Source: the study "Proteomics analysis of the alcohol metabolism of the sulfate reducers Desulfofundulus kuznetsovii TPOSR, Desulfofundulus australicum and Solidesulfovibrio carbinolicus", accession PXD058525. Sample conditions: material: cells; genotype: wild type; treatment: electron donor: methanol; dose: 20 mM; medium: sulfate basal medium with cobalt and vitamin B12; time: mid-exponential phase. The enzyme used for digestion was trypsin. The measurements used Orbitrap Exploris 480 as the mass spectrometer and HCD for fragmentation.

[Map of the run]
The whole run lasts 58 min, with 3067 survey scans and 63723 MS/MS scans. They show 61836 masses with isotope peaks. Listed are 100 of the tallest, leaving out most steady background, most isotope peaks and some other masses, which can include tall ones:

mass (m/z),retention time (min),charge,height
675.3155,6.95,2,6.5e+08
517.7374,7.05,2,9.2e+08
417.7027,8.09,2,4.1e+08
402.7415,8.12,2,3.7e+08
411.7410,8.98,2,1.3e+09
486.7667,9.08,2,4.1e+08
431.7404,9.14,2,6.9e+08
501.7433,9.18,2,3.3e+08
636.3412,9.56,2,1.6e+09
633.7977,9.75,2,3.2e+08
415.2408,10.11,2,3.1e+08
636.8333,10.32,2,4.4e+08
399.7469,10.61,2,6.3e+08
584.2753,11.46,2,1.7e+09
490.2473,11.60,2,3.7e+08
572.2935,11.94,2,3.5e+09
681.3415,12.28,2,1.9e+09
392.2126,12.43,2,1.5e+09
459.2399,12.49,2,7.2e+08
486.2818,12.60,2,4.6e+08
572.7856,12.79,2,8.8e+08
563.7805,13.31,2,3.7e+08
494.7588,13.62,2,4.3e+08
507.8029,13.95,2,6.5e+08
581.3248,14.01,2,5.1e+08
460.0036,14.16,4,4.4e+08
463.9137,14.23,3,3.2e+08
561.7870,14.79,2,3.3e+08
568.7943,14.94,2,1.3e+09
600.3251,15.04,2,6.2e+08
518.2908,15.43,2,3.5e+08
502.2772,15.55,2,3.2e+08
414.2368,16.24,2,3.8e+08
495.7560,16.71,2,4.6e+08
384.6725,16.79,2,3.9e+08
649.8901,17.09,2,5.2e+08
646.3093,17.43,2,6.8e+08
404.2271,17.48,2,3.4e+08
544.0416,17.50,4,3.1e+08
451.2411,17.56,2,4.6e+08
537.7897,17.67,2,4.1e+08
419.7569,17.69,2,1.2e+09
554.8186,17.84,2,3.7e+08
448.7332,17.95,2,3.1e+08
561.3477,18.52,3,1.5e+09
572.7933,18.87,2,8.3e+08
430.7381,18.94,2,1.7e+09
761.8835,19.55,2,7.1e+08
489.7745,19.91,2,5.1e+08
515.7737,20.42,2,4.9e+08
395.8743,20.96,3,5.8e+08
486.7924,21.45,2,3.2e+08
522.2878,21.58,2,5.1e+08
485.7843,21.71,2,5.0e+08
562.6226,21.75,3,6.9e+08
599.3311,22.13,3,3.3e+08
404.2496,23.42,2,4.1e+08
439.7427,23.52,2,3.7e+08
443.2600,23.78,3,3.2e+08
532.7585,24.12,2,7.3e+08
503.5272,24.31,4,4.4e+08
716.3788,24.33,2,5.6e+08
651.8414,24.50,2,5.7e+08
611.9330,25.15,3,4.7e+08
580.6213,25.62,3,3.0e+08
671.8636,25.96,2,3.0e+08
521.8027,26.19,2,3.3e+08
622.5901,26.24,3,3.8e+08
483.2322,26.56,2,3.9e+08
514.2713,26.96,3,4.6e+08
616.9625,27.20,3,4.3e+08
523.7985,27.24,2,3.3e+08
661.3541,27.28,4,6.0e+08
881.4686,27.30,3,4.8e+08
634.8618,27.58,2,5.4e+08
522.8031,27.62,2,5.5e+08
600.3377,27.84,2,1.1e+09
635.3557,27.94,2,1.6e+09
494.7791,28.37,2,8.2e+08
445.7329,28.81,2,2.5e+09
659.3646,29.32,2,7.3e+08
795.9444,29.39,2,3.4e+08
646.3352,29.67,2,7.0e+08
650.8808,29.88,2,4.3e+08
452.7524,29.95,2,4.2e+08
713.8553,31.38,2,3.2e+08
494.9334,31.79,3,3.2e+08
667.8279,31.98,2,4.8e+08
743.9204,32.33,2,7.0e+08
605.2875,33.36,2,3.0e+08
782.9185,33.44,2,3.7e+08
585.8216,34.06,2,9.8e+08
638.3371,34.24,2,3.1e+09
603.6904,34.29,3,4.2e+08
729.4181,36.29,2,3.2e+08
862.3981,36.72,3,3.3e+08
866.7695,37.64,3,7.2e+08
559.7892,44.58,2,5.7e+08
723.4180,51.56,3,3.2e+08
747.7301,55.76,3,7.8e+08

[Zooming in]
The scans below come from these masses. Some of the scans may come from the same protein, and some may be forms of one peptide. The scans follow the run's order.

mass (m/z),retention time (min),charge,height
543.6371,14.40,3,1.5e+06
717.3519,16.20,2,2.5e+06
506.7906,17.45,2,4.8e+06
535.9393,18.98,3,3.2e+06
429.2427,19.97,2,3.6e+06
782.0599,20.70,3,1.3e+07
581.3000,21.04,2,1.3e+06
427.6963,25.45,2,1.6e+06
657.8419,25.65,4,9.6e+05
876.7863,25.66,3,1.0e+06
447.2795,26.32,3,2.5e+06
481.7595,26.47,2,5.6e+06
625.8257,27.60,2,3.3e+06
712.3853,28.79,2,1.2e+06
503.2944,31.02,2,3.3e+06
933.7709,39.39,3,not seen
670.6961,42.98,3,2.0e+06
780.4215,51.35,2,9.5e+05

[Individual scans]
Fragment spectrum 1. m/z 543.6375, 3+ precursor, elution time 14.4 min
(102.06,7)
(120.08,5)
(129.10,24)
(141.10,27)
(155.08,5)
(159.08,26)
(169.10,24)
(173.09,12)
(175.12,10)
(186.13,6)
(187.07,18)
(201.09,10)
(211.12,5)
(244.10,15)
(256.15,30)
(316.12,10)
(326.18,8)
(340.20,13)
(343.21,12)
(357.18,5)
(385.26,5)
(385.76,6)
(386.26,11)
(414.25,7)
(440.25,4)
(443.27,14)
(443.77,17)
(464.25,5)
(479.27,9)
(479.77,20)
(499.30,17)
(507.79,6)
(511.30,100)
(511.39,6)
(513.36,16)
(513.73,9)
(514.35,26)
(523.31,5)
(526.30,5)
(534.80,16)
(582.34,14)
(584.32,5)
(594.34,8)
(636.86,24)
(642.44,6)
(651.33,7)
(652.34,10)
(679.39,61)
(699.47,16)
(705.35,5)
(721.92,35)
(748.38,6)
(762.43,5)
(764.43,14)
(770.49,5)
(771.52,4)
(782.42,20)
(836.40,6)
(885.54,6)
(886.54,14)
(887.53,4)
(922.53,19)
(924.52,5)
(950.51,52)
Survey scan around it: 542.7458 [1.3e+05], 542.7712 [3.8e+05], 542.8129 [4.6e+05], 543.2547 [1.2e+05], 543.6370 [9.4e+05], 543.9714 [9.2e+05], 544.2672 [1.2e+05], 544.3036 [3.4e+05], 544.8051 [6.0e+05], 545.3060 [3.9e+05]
Putative IDs:
#1 DAGIARPTPAPAPAPAR (confidence 99%)
Fragment annotation:
* 511.30 = y5
* 679.39 = y7
* 950.51 = b10
* 721.92 = y15++
* 256.15 = y5++
* 141.10 = int(PA-CO)
* 159.08 = a2
* 169.10 = int(PA)
* 636.86 = y13++
* 782.42 = b8
* 187.07 = b2
* 244.10 = b3
* 582.34 = y6
* 340.20 = y7++
* 343.21 = y3
* 175.12 = y1
* 326.18 = y3-NH3
* 414.25 = y4
* 357.18 = b4
* 584.32 = b6
* 464.25 = int(PTPAP)
* 440.25 = b9++

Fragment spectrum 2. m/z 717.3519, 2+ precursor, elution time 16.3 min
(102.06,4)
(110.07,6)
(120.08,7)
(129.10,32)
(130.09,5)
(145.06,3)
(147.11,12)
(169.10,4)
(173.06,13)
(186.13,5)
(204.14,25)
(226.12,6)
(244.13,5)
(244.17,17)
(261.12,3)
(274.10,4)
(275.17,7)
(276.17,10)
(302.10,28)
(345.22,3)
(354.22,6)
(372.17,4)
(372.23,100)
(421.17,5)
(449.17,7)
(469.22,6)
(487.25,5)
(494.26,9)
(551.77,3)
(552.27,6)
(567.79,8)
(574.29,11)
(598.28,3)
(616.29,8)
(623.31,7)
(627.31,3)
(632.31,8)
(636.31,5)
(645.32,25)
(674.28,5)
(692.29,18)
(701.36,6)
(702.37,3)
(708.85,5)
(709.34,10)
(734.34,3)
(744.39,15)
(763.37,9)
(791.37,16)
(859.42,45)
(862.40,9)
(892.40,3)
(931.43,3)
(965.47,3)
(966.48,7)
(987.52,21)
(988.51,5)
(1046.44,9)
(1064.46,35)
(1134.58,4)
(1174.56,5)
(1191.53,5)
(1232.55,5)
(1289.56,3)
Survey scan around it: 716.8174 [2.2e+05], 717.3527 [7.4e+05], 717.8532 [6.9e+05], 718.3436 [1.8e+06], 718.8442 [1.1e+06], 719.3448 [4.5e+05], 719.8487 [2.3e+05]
Putative IDs:
#1 YPAHYTPGMATPK (confidence 90%)
Fragment annotation:
* 129.10 = y1-H2O
* 244.17 = y2
* 147.11 = y1
* 110.07 = H immonium
* 469.22 = b4
* 701.36 = y7
* 130.09 = y1-NH3
* 708.85 = p-NH3++
* 551.77 = y10++
* 345.22 = y3
* 261.12 = b2
* 627.31 = y12-NH3++
* 965.47 = y9

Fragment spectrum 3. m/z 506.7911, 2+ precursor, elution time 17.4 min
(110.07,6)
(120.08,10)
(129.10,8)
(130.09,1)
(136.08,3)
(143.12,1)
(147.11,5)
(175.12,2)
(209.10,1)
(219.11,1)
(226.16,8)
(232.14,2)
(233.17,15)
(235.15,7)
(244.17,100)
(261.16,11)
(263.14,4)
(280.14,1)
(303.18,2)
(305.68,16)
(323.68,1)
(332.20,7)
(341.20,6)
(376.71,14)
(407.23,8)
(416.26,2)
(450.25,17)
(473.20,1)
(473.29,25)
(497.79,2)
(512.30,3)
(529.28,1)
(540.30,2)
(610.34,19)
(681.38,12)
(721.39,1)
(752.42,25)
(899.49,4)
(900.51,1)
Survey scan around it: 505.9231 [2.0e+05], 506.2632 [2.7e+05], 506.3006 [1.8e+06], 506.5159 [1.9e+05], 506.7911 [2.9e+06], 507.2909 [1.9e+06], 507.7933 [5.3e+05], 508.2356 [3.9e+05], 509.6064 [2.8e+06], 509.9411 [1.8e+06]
Putative IDs:
#1 LFAAHGLAGR (confidence 99%)
Fragment annotation:
* 752.42 = y8
* 473.29 = y5
* 610.34 = y6
* 450.25 = y9++
* 305.68 = y6++
* 233.17 = a2
* 376.71 = y8++
* 681.38 = y7
* 261.16 = b2
* 120.08 = F immonium
* 332.20 = b3
* 110.07 = H immonium
* 341.20 = y7++
* 899.49 = y9
* 512.30 = a5
* 175.12 = y1
* 303.18 = y3
* 416.26 = y4
* 497.79 = p-H2O++
* 232.14 = y2
* 540.30 = b5
* 219.11 = int(FA)
* 209.10 = int(AH)
* 280.14 = int(AAH)

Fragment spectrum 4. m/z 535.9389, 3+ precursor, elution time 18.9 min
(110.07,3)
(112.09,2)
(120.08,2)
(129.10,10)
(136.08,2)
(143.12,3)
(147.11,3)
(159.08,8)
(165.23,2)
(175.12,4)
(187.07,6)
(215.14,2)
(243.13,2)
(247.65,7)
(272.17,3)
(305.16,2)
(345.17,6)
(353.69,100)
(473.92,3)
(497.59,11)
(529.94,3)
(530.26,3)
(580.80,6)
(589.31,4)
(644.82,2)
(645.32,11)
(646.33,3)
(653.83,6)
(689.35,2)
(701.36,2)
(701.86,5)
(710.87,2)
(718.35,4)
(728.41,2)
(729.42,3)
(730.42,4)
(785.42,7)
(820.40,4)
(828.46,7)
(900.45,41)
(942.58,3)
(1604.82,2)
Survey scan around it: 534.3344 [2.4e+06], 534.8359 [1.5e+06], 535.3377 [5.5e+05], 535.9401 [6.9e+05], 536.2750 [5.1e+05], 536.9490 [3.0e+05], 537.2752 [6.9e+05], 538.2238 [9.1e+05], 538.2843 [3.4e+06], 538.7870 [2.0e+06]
Putative IDs:
#1 DALEISRDPDRYR (confidence 99%)
Fragment annotation:
* 353.69 = y5++
* 900.45 = b8
* 645.32 = y10-NH3++
* 497.59 = y12+++
* 159.08 = a2
* 247.65 = y3++
* 785.42 = b7
* 187.07 = b2
* 653.83 = y10++
* 345.17 = y5-NH3++
* 580.80 = y9-NH3++
* 701.86 = y11-NH3++
* 175.12 = y1
* 589.31 = y9++
* 530.26 = p-NH3+++
* 473.92 = y11+++
* 529.94 = p-H2O+++
* 243.13 = int(LE)
* 644.82 = y10-H2O++
* 701.36 = y11-H2O++
* 112.09 = R-NH3 immonium
* 136.08 = Y immonium
* 305.16 = y4++
* 215.14 = int(LE-CO)

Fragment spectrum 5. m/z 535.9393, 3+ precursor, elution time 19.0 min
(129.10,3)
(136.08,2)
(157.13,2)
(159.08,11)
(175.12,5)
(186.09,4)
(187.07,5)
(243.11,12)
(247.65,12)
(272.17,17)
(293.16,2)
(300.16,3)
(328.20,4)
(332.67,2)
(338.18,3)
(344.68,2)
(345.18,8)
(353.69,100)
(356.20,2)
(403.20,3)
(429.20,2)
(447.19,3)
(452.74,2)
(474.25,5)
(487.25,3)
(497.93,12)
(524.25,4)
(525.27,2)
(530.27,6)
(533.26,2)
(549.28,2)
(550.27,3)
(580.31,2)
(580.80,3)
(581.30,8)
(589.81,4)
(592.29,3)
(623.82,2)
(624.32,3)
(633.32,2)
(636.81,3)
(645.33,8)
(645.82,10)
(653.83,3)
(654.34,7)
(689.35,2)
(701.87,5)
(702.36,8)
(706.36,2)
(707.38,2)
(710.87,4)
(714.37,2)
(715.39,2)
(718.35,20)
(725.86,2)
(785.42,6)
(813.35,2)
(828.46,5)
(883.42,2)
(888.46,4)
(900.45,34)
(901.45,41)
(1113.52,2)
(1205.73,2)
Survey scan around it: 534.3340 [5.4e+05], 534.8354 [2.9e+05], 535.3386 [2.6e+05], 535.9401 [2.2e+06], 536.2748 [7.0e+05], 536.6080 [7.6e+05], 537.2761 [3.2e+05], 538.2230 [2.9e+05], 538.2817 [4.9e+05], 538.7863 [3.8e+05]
The same precursor as scan 4 and at about the same time. The peaks in common include scan 4's b2, b7, b8, y1, y3++, y5++ and y10++.
Putative IDs:
#1 DALEISRDPDRYR (confidence 99%)
Fragment annotation:
* 353.69 = y5++
* 900.45 = b8
* 247.65 = y3++
* 159.08 = a2
* 345.18 = y5-NH3++
* 785.42 = b7
* 530.27 = p-NH3+++
* 175.12 = y1
* 187.07 = b2
* 701.87 = y11-NH3++
* 524.25 = y8-NH3++
* 580.80 = y9-NH3++
* 592.29 = y4-NH3
* 653.83 = y10++
* 338.18 = y2
* 300.16 = b3
* 883.42 = b8-NH3
* 429.20 = b4
* 706.36 = y5
* 136.08 = Y immonium
* 344.68 = y5-H2O++

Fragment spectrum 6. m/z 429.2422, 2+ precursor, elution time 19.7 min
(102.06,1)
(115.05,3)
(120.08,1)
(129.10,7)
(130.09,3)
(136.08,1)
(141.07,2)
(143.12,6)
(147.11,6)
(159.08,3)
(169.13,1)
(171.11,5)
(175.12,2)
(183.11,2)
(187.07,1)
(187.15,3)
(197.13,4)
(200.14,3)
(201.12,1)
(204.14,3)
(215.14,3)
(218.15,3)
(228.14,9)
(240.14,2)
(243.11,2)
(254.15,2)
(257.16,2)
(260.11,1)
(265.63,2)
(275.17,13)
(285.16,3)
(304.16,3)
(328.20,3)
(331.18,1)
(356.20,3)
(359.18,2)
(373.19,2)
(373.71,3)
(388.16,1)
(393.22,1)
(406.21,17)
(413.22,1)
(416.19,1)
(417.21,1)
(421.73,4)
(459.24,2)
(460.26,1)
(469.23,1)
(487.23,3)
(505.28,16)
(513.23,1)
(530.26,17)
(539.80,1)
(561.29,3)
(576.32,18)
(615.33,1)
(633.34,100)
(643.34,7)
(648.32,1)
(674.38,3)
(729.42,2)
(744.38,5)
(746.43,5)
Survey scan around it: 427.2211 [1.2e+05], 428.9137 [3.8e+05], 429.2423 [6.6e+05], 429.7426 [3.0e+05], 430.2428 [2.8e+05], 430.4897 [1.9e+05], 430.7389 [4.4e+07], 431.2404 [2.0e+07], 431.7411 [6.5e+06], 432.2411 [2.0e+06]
Putative IDs:
#1 LTLPEER (confidence 90%)
Fragment annotation:
* 530.26 = y4
* 643.34 = y5
* 744.38 = y6
* 197.13 = b2-H2O
* 304.16 = y2
* 215.14 = b2
* 187.15 = a2
* 175.12 = y1
* 265.63 = y4++
* 102.06 = E immonium
* 513.23 = y4-NH3

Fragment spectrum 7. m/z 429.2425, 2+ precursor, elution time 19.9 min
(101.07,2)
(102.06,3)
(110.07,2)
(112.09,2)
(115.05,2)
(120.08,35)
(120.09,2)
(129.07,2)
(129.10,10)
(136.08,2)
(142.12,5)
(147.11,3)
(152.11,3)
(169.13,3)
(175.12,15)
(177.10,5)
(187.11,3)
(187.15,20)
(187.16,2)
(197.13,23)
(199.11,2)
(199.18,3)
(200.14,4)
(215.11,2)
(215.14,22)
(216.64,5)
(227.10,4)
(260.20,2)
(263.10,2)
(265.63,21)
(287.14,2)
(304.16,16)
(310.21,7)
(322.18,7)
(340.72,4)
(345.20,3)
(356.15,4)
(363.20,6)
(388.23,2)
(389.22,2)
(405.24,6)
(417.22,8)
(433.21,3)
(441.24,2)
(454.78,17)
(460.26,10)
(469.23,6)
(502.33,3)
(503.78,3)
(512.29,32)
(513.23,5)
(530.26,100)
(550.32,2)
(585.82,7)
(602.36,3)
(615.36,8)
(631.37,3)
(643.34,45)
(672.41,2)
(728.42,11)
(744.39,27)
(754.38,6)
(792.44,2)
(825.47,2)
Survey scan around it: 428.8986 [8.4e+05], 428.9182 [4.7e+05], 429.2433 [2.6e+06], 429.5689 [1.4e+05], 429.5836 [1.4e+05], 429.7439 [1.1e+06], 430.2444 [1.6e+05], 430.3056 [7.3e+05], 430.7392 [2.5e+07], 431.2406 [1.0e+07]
The same precursor as scan 6 and at about the same time. Recurring here: that scan's b2, y1, y2, y4, y4++, y5 and y6.
Putative IDs:
#1 LTLPEER (confidence 99%)
Fragment annotation:
* 530.26 = y4
* 643.34 = y5
* 744.39 = y6
* 197.13 = b2-H2O
* 215.14 = b2
* 265.63 = y4++
* 187.15 = a2
* 304.16 = y2
* 175.12 = y1
* 310.21 = b3-H2O
* 322.18 = y5++
* 469.23 = int(LPEE)
* 513.23 = y4-NH3
* 356.15 = int(PEE)
* 227.10 = int(PE)
* 433.21 = y3
* 102.06 = E immonium
* 287.14 = y2-NH3
* 112.09 = R-NH3 immonium
* 441.24 = int(TLPE)
* 199.11 = int(PE-CO)
Further peaks fit a co-eluting peptide: AKYPPPEELIK (3+), giving y1 147.11, b2 200.14, b3 363.20, b4 460.26, y4 502.33, y5 631.37, y6 728.42, y7 825.47

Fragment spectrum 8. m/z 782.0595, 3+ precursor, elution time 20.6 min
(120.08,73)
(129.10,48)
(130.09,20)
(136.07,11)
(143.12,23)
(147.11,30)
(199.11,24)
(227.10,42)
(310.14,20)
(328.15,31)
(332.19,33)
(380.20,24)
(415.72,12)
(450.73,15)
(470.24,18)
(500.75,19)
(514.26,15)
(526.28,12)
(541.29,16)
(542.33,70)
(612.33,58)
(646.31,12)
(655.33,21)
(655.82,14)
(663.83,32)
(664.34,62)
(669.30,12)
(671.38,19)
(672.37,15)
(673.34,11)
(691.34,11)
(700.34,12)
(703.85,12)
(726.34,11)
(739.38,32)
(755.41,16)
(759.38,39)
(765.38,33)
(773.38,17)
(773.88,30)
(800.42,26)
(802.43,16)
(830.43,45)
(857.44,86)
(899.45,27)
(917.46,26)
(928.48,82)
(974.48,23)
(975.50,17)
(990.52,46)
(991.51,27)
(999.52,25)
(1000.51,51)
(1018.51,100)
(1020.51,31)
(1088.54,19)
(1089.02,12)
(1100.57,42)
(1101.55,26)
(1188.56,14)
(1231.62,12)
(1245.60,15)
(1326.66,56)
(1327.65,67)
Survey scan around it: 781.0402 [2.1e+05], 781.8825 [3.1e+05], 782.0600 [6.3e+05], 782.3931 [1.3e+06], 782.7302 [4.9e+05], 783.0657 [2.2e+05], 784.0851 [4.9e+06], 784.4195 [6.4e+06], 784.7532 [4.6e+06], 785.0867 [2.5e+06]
Putative IDs:
#1 GRGQAAAFASTPETAAGEEPIGQK (confidence 99%)
Fragment annotation:
* 1018.51 = b11
* 857.44 = y8
* 928.48 = y9
* 120.08 = F immonium
* 542.33 = y5
* 1327.65 = b14-H2O
* 612.33 = b7
* 1326.66 = y13
* 1000.51 = b11-H2O
* 129.10 = y1-H2O
* 990.52 = a11
* 830.43 = b9
* 227.10 = int(PE)
* 1100.57 = y11
* 759.38 = b8
* 332.19 = y3
* 663.83 = y13++
* 328.15 = int(TPE)
* 147.11 = y1
* 899.45 = b10-H2O
* 800.42 = y7
* 917.46 = b10
* 999.52 = y10
* 380.20 = b8++
* 199.11 = int(TP)
* 655.33 = y13-NH3++
* 130.09 = y1-NH3
* 310.14 = int(TPE-H2O)
* 671.38 = y6
* 500.75 = b11-H2O++
* 802.43 = a9
* 541.29 = b6
* 450.73 = b10-NH3++
* 415.72 = b9++
* 700.34 = b15-NH3++
* 673.34 = b14++

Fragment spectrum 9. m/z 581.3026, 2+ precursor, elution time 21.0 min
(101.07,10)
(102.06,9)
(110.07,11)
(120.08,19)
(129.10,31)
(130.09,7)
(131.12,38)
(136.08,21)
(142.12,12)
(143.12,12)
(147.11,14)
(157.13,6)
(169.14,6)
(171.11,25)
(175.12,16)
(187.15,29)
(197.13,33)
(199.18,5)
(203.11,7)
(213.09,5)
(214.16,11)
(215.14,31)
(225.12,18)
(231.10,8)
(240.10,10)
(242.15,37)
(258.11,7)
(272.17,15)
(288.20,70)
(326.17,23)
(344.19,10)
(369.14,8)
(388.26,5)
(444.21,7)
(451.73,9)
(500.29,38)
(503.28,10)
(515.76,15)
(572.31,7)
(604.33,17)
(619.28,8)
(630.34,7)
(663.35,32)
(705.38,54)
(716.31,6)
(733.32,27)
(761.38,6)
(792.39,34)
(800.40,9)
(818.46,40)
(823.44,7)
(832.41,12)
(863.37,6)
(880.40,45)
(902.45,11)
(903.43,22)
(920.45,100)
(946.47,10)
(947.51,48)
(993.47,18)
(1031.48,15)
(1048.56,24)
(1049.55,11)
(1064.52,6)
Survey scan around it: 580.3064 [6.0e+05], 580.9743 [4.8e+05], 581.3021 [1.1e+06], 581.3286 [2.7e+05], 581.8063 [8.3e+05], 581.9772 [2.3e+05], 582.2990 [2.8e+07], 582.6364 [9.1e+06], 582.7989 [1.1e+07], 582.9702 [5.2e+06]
Putative IDs:
#1 LQQEYPDLR (confidence 99%)
Fragment annotation:
* 920.45 = y7
* 288.20 = y2
* 500.29 = y4
* 242.15 = b2
* 792.39 = y6
* 663.35 = y5
* 326.17 = int(PDL)
* 903.43 = y7-NH3
* 136.08 = Y immonium
* 225.12 = b2-NH3
* 175.12 = y1
* 515.76 = y8-H2O++
* 1031.48 = y8-NH3
* 214.16 = a2
* 101.07 = Q immonium
* 102.06 = E immonium
* 451.73 = y7-H2O++
Further peaks fit a co-eluting peptide: LTEITTDQLK (2+), giving y1 147.11, b2 215.14, b3 344.19, y3 388.26, y4 503.28, y5 604.33, y6 705.38, y7 818.46, b8 902.45, y8 947.51, y9 1048.56

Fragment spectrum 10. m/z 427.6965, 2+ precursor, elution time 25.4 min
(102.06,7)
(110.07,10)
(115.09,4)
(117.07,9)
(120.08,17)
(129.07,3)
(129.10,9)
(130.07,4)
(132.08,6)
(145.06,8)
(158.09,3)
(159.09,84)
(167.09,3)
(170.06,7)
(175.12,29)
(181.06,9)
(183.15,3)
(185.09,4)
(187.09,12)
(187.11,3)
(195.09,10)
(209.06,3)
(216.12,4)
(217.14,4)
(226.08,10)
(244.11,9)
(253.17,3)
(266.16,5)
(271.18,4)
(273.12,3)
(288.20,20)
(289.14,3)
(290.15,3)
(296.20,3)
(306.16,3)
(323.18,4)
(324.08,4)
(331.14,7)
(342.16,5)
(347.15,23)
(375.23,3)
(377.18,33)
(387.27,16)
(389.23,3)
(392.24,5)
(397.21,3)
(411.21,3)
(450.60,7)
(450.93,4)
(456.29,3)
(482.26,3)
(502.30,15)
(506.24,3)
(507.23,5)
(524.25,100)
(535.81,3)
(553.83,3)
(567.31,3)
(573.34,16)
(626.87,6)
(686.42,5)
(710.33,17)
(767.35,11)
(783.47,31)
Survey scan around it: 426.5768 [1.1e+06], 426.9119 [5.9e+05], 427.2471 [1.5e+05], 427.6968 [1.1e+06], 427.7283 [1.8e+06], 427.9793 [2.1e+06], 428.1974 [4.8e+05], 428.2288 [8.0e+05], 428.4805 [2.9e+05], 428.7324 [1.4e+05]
Putative IDs:
#1 SGWFSDR (confidence 99%)
Fragment annotation:
* 524.25 = y4
* 159.09 = W immonium
* 377.18 = y3
* 175.12 = y1
* 347.15 = y5-NH3++
* 710.33 = y5
* 120.08 = F immonium
* 767.35 = y6
* 244.11 = int(GW)
* 117.07 = a2
* 145.06 = b2
* 331.14 = b3
* 507.23 = y4-NH3
* 216.12 = int(GW-CO)
* 273.12 = y2-NH3
* 158.09 = y1-NH3
* 290.15 = y2
* 506.24 = y4-H2O
Further peaks fit a co-eluting peptide: ENDPFGHKPLADVIR (4+), giving y2 288.20, y3 387.27, y4 502.30, y5 573.34, y6 686.42, y7 783.47

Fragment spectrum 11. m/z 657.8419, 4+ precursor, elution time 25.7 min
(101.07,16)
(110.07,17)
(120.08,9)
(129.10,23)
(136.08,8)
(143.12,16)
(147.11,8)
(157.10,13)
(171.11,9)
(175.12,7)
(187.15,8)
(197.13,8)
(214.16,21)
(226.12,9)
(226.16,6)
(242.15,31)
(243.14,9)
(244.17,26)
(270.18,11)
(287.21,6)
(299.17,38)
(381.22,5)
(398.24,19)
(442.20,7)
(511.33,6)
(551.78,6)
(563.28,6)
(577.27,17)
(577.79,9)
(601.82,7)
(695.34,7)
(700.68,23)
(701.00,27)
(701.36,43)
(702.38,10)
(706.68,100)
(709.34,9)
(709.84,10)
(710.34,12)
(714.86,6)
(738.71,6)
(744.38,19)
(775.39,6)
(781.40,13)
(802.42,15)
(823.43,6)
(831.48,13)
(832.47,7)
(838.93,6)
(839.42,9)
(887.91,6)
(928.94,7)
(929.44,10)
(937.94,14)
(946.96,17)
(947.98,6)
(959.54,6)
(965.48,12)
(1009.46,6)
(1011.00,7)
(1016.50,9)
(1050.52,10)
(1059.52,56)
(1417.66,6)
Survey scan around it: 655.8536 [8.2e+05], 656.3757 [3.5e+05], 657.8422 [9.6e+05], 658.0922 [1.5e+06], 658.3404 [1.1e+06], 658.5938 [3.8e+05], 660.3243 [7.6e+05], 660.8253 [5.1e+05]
Against scan 2, this peptide measures about 1194.65 Da heavier. Recurring here: that scan's y1, y2, y7, y9 and y10++.
Putative IDs:
#1 VGLQIPQTDSRYPAHYTPGMATPK (confidence 99%)
Fragment annotation:
* 706.68 = y19+++
* 1059.52 = y19++
* 701.36 = y7
* 299.17 = int(GLQ)
* 242.15 = int(LQ)
* 244.17 = y2
* 129.10 = a2
* 214.16 = int(LQ-CO)
* 398.24 = b4
* 744.38 = y20+++
* 110.07 = H immonium
* 946.96 = y17++
* 143.12 = int(GL-CO)
* 101.07 = Q immonium
* 802.42 = y8
* 937.94 = y17-H2O++
* 157.10 = b2
* 965.48 = y9
* 270.18 = b3
* 1050.52 = y19-H2O++
* 226.12 = int(PQ)
* 171.11 = int(GL)
* 136.08 = Y immonium
* 147.11 = y1
* 1011.00 = y18++
* 887.91 = y16-NH3++
* 838.93 = y15++
* 511.33 = b5
* 551.78 = y10++
* 226.16 = y2-H2O
* 823.43 = b15-H2O++
* 381.22 = b4-NH3

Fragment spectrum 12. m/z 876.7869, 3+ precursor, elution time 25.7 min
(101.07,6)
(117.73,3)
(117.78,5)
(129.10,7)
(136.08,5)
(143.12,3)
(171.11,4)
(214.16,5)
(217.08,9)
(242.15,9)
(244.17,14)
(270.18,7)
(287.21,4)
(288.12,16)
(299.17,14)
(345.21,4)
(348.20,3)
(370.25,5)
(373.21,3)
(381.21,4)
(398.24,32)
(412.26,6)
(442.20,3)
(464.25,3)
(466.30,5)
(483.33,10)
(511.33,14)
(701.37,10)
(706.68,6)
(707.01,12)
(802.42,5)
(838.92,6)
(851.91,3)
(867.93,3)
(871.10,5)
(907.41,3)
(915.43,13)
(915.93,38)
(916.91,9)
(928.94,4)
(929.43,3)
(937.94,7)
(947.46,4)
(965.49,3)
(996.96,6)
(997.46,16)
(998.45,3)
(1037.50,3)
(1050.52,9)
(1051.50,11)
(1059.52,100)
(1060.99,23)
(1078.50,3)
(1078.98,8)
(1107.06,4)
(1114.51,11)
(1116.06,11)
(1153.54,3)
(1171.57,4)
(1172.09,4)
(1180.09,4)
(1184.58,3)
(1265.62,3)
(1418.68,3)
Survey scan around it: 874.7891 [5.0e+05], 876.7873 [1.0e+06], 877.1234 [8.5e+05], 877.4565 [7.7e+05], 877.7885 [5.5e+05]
Same neutral mass as scan 11, in a different charge state and at about the same time. The peaks in common include that scan's b4, b5, y2, y7, y8, y9, y15++ and y19++.
Putative IDs:
#1 VGLQIPQTDSRYPAHYTPGMATPK (confidence 90%)
Fragment annotation:
* 1059.52 = y19++
* 398.24 = b4
* 244.17 = y2
* 511.33 = b5
* 299.17 = int(GLQ)
* 1116.06 = y20++
* 701.37 = y7
* 483.33 = a5
* 1050.52 = y19-H2O++
* 217.08 = int(TD)
* 242.15 = int(LQ)
* 270.18 = b3
* 129.10 = a2
* 937.94 = y17-H2O++
* 412.26 = int(GLQI)
* 838.92 = y15++
* 101.07 = Q immonium
* 214.16 = int(LQ-CO)
* 871.10 = p-NH3+++
* 802.42 = y8
* 370.25 = a4
* 136.08 = Y immonium
* 1171.57 = y21-NH3++
* 171.11 = int(GL)
* 1180.09 = y21++
* 947.46 = y9-H2O
* 381.21 = b4-NH3
* 345.21 = y3
* 1107.06 = b20++
* 1184.58 = b22-NH3++
* 442.20 = int(PQTD)
* 965.49 = y9
* 143.12 = int(GL-CO)

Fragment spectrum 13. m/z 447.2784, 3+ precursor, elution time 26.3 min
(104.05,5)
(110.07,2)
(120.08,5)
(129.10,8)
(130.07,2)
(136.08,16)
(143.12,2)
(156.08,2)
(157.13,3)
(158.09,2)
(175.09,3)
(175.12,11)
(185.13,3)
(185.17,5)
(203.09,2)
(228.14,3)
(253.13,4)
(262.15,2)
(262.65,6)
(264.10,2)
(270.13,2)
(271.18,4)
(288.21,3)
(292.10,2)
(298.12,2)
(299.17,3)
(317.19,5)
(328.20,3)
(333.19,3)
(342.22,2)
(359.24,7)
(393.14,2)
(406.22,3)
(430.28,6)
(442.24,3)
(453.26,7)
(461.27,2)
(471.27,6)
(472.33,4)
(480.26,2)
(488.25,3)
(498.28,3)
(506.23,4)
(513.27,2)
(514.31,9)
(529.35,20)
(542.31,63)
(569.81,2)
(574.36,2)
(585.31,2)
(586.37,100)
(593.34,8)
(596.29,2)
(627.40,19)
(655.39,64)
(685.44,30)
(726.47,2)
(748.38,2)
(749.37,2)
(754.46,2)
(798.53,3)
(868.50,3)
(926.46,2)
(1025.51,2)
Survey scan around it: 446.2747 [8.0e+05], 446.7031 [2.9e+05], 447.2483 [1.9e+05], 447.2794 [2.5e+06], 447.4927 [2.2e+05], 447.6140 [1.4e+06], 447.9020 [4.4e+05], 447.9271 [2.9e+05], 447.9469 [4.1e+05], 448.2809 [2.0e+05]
Putative IDs:
#1 RAAATALVGGLALR (confidence 99%)
Fragment annotation:
* 586.37 = y6
* 655.39 = b7
* 542.31 = b6
* 685.44 = y7
* 529.35 = y5
* 627.40 = a7
* 175.12 = y1
* 514.31 = a6
* 359.24 = y3
* 453.26 = b5-H2O
* 471.27 = b5
* 262.65 = b6-H2O++
* 271.18 = y2-NH3
* 472.33 = y4
* 157.13 = int(AL-CO)
* 868.50 = b10
* 288.21 = y2
* 185.13 = int(AL)
* 798.53 = y8
* 299.17 = int(GGLA)
* 328.20 = b7++
* 228.14 = int(GGL)
* 342.22 = y3-NH3
* 754.46 = b8
* 574.36 = b13-H2O++
* 726.47 = a8
* 158.09 = y1-NH3
Further peaks fit a co-eluting peptide: KFPDPYYIAAR (3+), giving y3 317.19, y4 430.28, b4 488.25, b5 585.31, y5 593.34, b6 748.38

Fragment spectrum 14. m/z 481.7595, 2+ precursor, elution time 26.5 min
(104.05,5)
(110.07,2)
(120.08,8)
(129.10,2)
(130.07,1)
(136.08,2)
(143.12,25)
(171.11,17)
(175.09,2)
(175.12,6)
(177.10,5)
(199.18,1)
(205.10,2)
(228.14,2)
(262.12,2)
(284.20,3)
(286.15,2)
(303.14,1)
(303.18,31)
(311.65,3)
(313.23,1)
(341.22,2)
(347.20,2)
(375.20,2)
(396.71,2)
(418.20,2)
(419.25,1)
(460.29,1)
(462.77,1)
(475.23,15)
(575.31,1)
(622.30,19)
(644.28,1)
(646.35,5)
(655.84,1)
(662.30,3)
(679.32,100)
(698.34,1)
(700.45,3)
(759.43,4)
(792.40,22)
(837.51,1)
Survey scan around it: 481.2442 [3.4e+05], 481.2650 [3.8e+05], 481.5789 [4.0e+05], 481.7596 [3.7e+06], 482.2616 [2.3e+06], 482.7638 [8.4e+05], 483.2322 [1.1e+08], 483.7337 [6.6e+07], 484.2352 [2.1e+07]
Putative IDs:
#1 GLIGFGDQR (confidence 99%)
Fragment annotation:
* 679.32 = y6
* 303.18 = y2
* 143.12 = a2
* 792.40 = y7
* 622.30 = y5
* 171.11 = b2
* 475.23 = y4
* 120.08 = F immonium
* 175.12 = y1
* 177.10 = int(GF-CO)
* 284.20 = b3
* 662.30 = y6-NH3
* 311.65 = y5++
* 341.22 = b4
* 396.71 = y7++
* 205.10 = int(GF)
* 375.20 = int(IGFG)
* 418.20 = y3
* 286.15 = y2-NH3
* 262.12 = int(GFG)
* 303.14 = y5-NH3++
* 313.23 = a4

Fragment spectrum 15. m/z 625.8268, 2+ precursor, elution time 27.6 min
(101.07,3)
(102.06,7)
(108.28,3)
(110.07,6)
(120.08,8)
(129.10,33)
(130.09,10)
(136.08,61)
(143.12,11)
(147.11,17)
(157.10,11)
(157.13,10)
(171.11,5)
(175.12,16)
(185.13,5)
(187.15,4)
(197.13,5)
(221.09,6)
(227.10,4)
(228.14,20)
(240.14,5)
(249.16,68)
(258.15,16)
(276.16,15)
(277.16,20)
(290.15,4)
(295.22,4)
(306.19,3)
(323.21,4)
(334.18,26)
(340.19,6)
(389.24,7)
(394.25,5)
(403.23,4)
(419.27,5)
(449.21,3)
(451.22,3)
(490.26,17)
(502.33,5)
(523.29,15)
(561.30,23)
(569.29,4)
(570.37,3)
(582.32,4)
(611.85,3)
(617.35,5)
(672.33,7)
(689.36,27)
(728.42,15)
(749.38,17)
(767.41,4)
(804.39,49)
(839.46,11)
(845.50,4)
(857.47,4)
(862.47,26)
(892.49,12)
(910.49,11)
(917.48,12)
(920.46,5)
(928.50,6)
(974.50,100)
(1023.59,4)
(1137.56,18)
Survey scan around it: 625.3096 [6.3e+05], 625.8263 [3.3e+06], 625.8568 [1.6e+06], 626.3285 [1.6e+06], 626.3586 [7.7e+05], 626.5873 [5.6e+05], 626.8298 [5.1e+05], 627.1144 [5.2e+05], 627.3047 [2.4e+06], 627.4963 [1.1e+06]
Putative IDs:
#1 LYGLDQASLDR (confidence 99%)
Fragment annotation:
* 974.50 = y9
* 249.16 = a2
* 136.08 = Y immonium
* 804.39 = y7
* 689.36 = y6
* 334.18 = b3
* 561.30 = y5
* 277.16 = b2
* 1137.56 = y10
* 490.26 = y4
* 175.12 = y1
* 917.48 = y8
* 143.12 = int(GL-CO)
* 672.33 = b6-H2O
* 221.09 = int(YG)
* 171.11 = int(GL)
* 569.29 = y10++
* 403.23 = y3
* 290.15 = y2
* 306.19 = a3
* 101.07 = Q immonium
* 449.21 = int(YGLD)

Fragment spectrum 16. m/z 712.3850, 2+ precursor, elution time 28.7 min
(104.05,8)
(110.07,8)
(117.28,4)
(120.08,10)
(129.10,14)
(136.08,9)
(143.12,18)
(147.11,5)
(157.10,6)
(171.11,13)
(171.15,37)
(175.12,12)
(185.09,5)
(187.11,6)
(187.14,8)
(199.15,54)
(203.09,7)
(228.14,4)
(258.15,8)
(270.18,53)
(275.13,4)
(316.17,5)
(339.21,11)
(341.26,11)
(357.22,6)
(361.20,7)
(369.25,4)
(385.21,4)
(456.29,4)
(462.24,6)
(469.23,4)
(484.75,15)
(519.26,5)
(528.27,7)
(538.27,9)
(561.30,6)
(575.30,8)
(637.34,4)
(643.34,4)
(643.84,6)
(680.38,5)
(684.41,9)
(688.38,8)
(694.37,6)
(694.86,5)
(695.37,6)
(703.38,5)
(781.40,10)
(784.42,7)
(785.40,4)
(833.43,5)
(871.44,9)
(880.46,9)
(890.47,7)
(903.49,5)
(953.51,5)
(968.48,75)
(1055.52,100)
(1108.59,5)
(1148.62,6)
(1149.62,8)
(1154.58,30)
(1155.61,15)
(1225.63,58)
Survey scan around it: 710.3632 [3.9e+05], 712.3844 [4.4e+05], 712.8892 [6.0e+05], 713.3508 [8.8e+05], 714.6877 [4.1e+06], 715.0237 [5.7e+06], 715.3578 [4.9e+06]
Putative IDs:
#1 VVAVSPSFVAYER (confidence 99%)
Fragment annotation:
* 1055.52 = y9
* 968.48 = y8
* 1225.63 = y11
* 199.15 = b2
* 270.18 = b3
* 171.15 = a2
* 1154.58 = y10
* 143.12 = int(VA-CO)
* 484.75 = y8++
* 171.11 = int(VA)
* 175.12 = y1
* 341.26 = a4
* 120.08 = F immonium
* 538.27 = y4
* 136.08 = Y immonium
* 871.44 = y7
* 258.15 = int(AVS)
* 528.27 = y9++
* 784.42 = y6
* 357.22 = int(VAVS)
* 187.11 = int(VS)
* 157.10 = int(SP-CO)
* 703.38 = p-H2O++
* 519.26 = y9-H2O++
* 185.09 = int(SP)
* 369.25 = b4
* 637.34 = y5
* 456.29 = b5

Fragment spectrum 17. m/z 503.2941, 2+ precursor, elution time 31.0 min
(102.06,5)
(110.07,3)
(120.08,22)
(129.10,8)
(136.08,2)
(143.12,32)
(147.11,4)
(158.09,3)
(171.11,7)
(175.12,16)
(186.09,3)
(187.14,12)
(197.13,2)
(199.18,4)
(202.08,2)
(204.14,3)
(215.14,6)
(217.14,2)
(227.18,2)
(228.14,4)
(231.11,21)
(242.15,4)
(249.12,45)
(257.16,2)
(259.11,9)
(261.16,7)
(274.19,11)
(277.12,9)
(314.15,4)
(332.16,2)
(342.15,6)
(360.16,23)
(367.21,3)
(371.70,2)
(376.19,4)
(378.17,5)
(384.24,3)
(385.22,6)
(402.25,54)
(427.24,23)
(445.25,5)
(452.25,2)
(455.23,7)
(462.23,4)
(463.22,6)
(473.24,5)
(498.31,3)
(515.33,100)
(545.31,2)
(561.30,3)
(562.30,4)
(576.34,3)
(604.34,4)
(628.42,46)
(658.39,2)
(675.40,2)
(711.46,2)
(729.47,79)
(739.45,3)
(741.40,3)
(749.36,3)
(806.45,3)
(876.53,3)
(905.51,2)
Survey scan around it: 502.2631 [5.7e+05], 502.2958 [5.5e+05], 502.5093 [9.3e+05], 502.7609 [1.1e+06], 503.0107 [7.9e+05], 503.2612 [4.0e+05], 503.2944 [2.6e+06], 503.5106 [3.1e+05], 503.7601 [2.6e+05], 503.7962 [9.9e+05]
Putative IDs:
#1 EFTLIQVR (confidence 99%)
Fragment annotation:
* 515.33 = y4
* 729.47 = y6
* 402.25 = y3
* 628.42 = y5
* 249.12 = a2
* 360.16 = b3-H2O
* 120.08 = F immonium
* 175.12 = y1
* 187.14 = int(TL-CO)
* 274.19 = y2
* 259.11 = b2-H2O
* 277.12 = b2
* 385.22 = y3-NH3
* 215.14 = int(TL)
* 378.17 = b3
* 102.06 = a1
* 228.14 = int(QV)
* 199.18 = int(LI-CO)
* 242.15 = int(IQ)
* 604.34 = b5
* 384.24 = y3-H2O
* 498.31 = y4-NH3
* 158.09 = y1-NH3
* 876.53 = y7
* 257.16 = y2-NH3
* 711.46 = y6-H2O
* 227.18 = int(LI)
* 197.13 = int(TL-H2O)

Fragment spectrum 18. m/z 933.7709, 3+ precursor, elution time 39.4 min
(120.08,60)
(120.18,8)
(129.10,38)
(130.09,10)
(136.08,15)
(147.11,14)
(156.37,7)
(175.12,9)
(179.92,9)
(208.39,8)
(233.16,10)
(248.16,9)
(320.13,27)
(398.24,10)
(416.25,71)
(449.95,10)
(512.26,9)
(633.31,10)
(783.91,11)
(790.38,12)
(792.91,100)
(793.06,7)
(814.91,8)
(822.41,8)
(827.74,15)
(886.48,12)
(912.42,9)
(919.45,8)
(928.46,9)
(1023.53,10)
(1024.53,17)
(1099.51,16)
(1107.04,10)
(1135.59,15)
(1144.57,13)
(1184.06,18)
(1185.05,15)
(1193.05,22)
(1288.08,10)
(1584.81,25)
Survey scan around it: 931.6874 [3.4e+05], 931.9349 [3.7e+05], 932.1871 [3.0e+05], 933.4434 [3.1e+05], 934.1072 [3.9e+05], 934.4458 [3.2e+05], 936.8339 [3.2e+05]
Putative IDs: no peptide assigned

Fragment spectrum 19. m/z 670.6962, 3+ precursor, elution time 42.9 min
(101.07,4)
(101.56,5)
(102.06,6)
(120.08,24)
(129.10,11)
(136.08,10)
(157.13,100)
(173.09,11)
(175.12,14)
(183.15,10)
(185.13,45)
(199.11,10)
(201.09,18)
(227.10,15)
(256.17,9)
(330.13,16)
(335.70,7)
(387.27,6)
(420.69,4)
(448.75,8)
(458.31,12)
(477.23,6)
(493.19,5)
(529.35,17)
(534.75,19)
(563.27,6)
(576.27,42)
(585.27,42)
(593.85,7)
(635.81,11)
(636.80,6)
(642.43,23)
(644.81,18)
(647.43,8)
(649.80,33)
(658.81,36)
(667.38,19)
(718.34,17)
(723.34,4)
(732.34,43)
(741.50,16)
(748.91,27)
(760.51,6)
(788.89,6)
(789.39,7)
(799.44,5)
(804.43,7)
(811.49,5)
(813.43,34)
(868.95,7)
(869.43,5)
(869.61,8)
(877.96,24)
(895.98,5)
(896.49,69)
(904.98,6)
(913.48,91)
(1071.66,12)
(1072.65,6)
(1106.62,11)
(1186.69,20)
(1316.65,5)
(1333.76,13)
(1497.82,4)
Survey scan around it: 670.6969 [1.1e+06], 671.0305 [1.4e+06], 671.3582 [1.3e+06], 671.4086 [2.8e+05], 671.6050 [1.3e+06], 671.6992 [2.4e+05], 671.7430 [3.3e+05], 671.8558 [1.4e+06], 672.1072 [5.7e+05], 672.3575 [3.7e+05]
Putative IDs:
#1 AIAEEYFDSDKVLAGLLR (confidence 99%)
Fragment annotation:
* 157.13 = a2
* 913.48 = y16++
* 185.13 = b2
* 813.43 = y14++
* 748.91 = y13++
* 120.08 = F immonium
* 877.96 = y15++
* 642.43 = y6
* 1186.69 = y11
* 667.38 = y12++
* 201.09 = int(AE)
* 529.35 = y5
* 330.13 = int(AEE)
* 741.50 = y7
* 175.12 = y1
* 1333.76 = y12
* 458.31 = y4
* 1071.66 = y10
* 173.09 = int(AE-CO)
* 136.08 = Y immonium
* 256.17 = b3
* 869.61 = y8
* 804.43 = y14-H2O++
* 593.85 = y11++
* 868.95 = y15-H2O++
* 102.06 = E immonium
Further peaks fit a co-eluting peptide: RPNGYHDIDTFFLPLPEPADVLR (4+), giving y3 387.27, y7 799.44, y8 896.49, y10 1106.62

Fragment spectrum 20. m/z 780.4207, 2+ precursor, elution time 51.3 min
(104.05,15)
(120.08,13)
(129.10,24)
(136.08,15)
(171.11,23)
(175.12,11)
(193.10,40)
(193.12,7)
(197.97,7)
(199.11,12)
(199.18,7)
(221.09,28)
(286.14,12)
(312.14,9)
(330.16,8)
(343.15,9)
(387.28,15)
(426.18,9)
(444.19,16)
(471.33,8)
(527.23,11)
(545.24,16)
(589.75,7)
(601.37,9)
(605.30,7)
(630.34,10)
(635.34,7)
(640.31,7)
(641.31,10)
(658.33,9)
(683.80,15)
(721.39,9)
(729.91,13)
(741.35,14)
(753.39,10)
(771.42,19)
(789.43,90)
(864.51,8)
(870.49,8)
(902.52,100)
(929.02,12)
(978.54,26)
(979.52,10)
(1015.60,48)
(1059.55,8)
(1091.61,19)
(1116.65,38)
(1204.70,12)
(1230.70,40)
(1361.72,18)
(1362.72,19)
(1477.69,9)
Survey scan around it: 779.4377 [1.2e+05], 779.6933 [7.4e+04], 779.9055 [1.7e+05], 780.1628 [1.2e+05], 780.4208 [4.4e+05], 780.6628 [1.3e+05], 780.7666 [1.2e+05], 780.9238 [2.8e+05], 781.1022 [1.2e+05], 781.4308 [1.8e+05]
Putative IDs:
#1 TPMNTILGMVDVLR (confidence 99%)
Fragment annotation:
* 902.52 = y8
* 789.43 = y7
* 1015.60 = y9
* 1230.70 = y11
* 1116.65 = y10
* 171.11 = a2
* 771.42 = b7
* 1362.72 = y12 isotope
* 1361.72 = y12
* 545.24 = b5
* 444.19 = b4
* 387.28 = y3
* 104.05 = M immonium
* 729.91 = y13++
* 199.11 = b2
* 175.12 = y1
* 527.23 = b5-H2O
* 753.39 = b7-H2O
* 641.31 = b6-NH3
* 426.18 = b4-H2O
* 343.15 = int(PMN)
* 658.33 = b6
* 721.39 = y13-NH3++
* 312.14 = b3-H2O
* 601.37 = y5
* 330.16 = b3
* 640.31 = b6-H2O

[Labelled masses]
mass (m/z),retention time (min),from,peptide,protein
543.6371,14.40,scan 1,DAGIARPTPAPAPAPAR,histidine kinase (A0A4P6HFE3)
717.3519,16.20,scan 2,YPAHYTPGMATPK,fliW
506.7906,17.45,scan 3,LFAAHGLAGR,Glycosyltransferase family 1 protein (A0A4P6HM83)
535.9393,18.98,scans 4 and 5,DALEISRDPDRYR,Glycosyltransferase family 1 protein (A0A4P6HM83)
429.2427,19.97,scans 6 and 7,LTLPEER,fliW
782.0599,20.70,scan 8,GRGQAAAFASTPETAAGEEPIGQK,UPF0251 protein C3Y92_03360 (A0A4P6HGU3)
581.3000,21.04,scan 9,LQQEYPDLR,histidine kinase (A0A4P6HFE3)
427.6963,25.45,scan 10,SGWFSDR,Glycosyltransferase family 1 protein (A0A4P6HM83)
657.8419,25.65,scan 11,VGLQIPQTDSRYPAHYTPGMATPK,fliW
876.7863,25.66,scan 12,VGLQIPQTDSRYPAHYTPGMATPK,fliW
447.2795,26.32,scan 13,RAAATALVGGLALR,UPF0251 protein C3Y92_03360 (A0A4P6HGU3)
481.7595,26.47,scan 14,GLIGFGDQR,fliW
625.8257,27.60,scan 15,LYGLDQASLDR,Glycosyltransferase family 1 protein (A0A4P6HM83)
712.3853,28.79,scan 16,VVAVSPSFVAYER,histidine kinase (A0A4P6HFE3)
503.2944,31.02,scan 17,EFTLIQVR,fliW
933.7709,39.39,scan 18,unknown,-
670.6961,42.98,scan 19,AIAEEYFDSDKVLAGLLR,Glycosyltransferase family 1 protein (A0A4P6HM83)
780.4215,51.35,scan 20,TPMNTILGMVDVLR,histidine kinase (A0A4P6HFE3)

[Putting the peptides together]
- Scans 1, 9, 16 and 20: 4 peptides of histidine kinase (C3Y92_00890, A0A4P6HFE3, Solidesulfovibrio carbinolicus). These scans cover residues 160-181, 593-606 and 806-822 of its 977 residues.
- Scans 2, 6, 7, 11, 12, 14 and 17: 5 peptides of Flagellar assembly factor FliW (fliW, A0A4P6HIB4, Solidesulfovibrio carbinolicus). These scans cover residues 16-22, 29-45 and 127-150 of its 152 residues.
- Scans 3, 4, 5, 10, 15 and 19: 5 peptides of Glycosyltransferase family 1 protein (C3Y92_14260, A0A4P6HM83, Solidesulfovibrio carbinolicus). These scans cover residues 73-82, 93-103, 269-281, 303-309 and 366-383 of its 388 residues.
- Scans 8 and 13: 2 peptides of UPF0251 protein C3Y92_03360 (C3Y92_03360, A0A4P6HGU3, Solidesulfovibrio carbinolicus). These scans cover residues 75-88 and 186-209 of its 236 residues.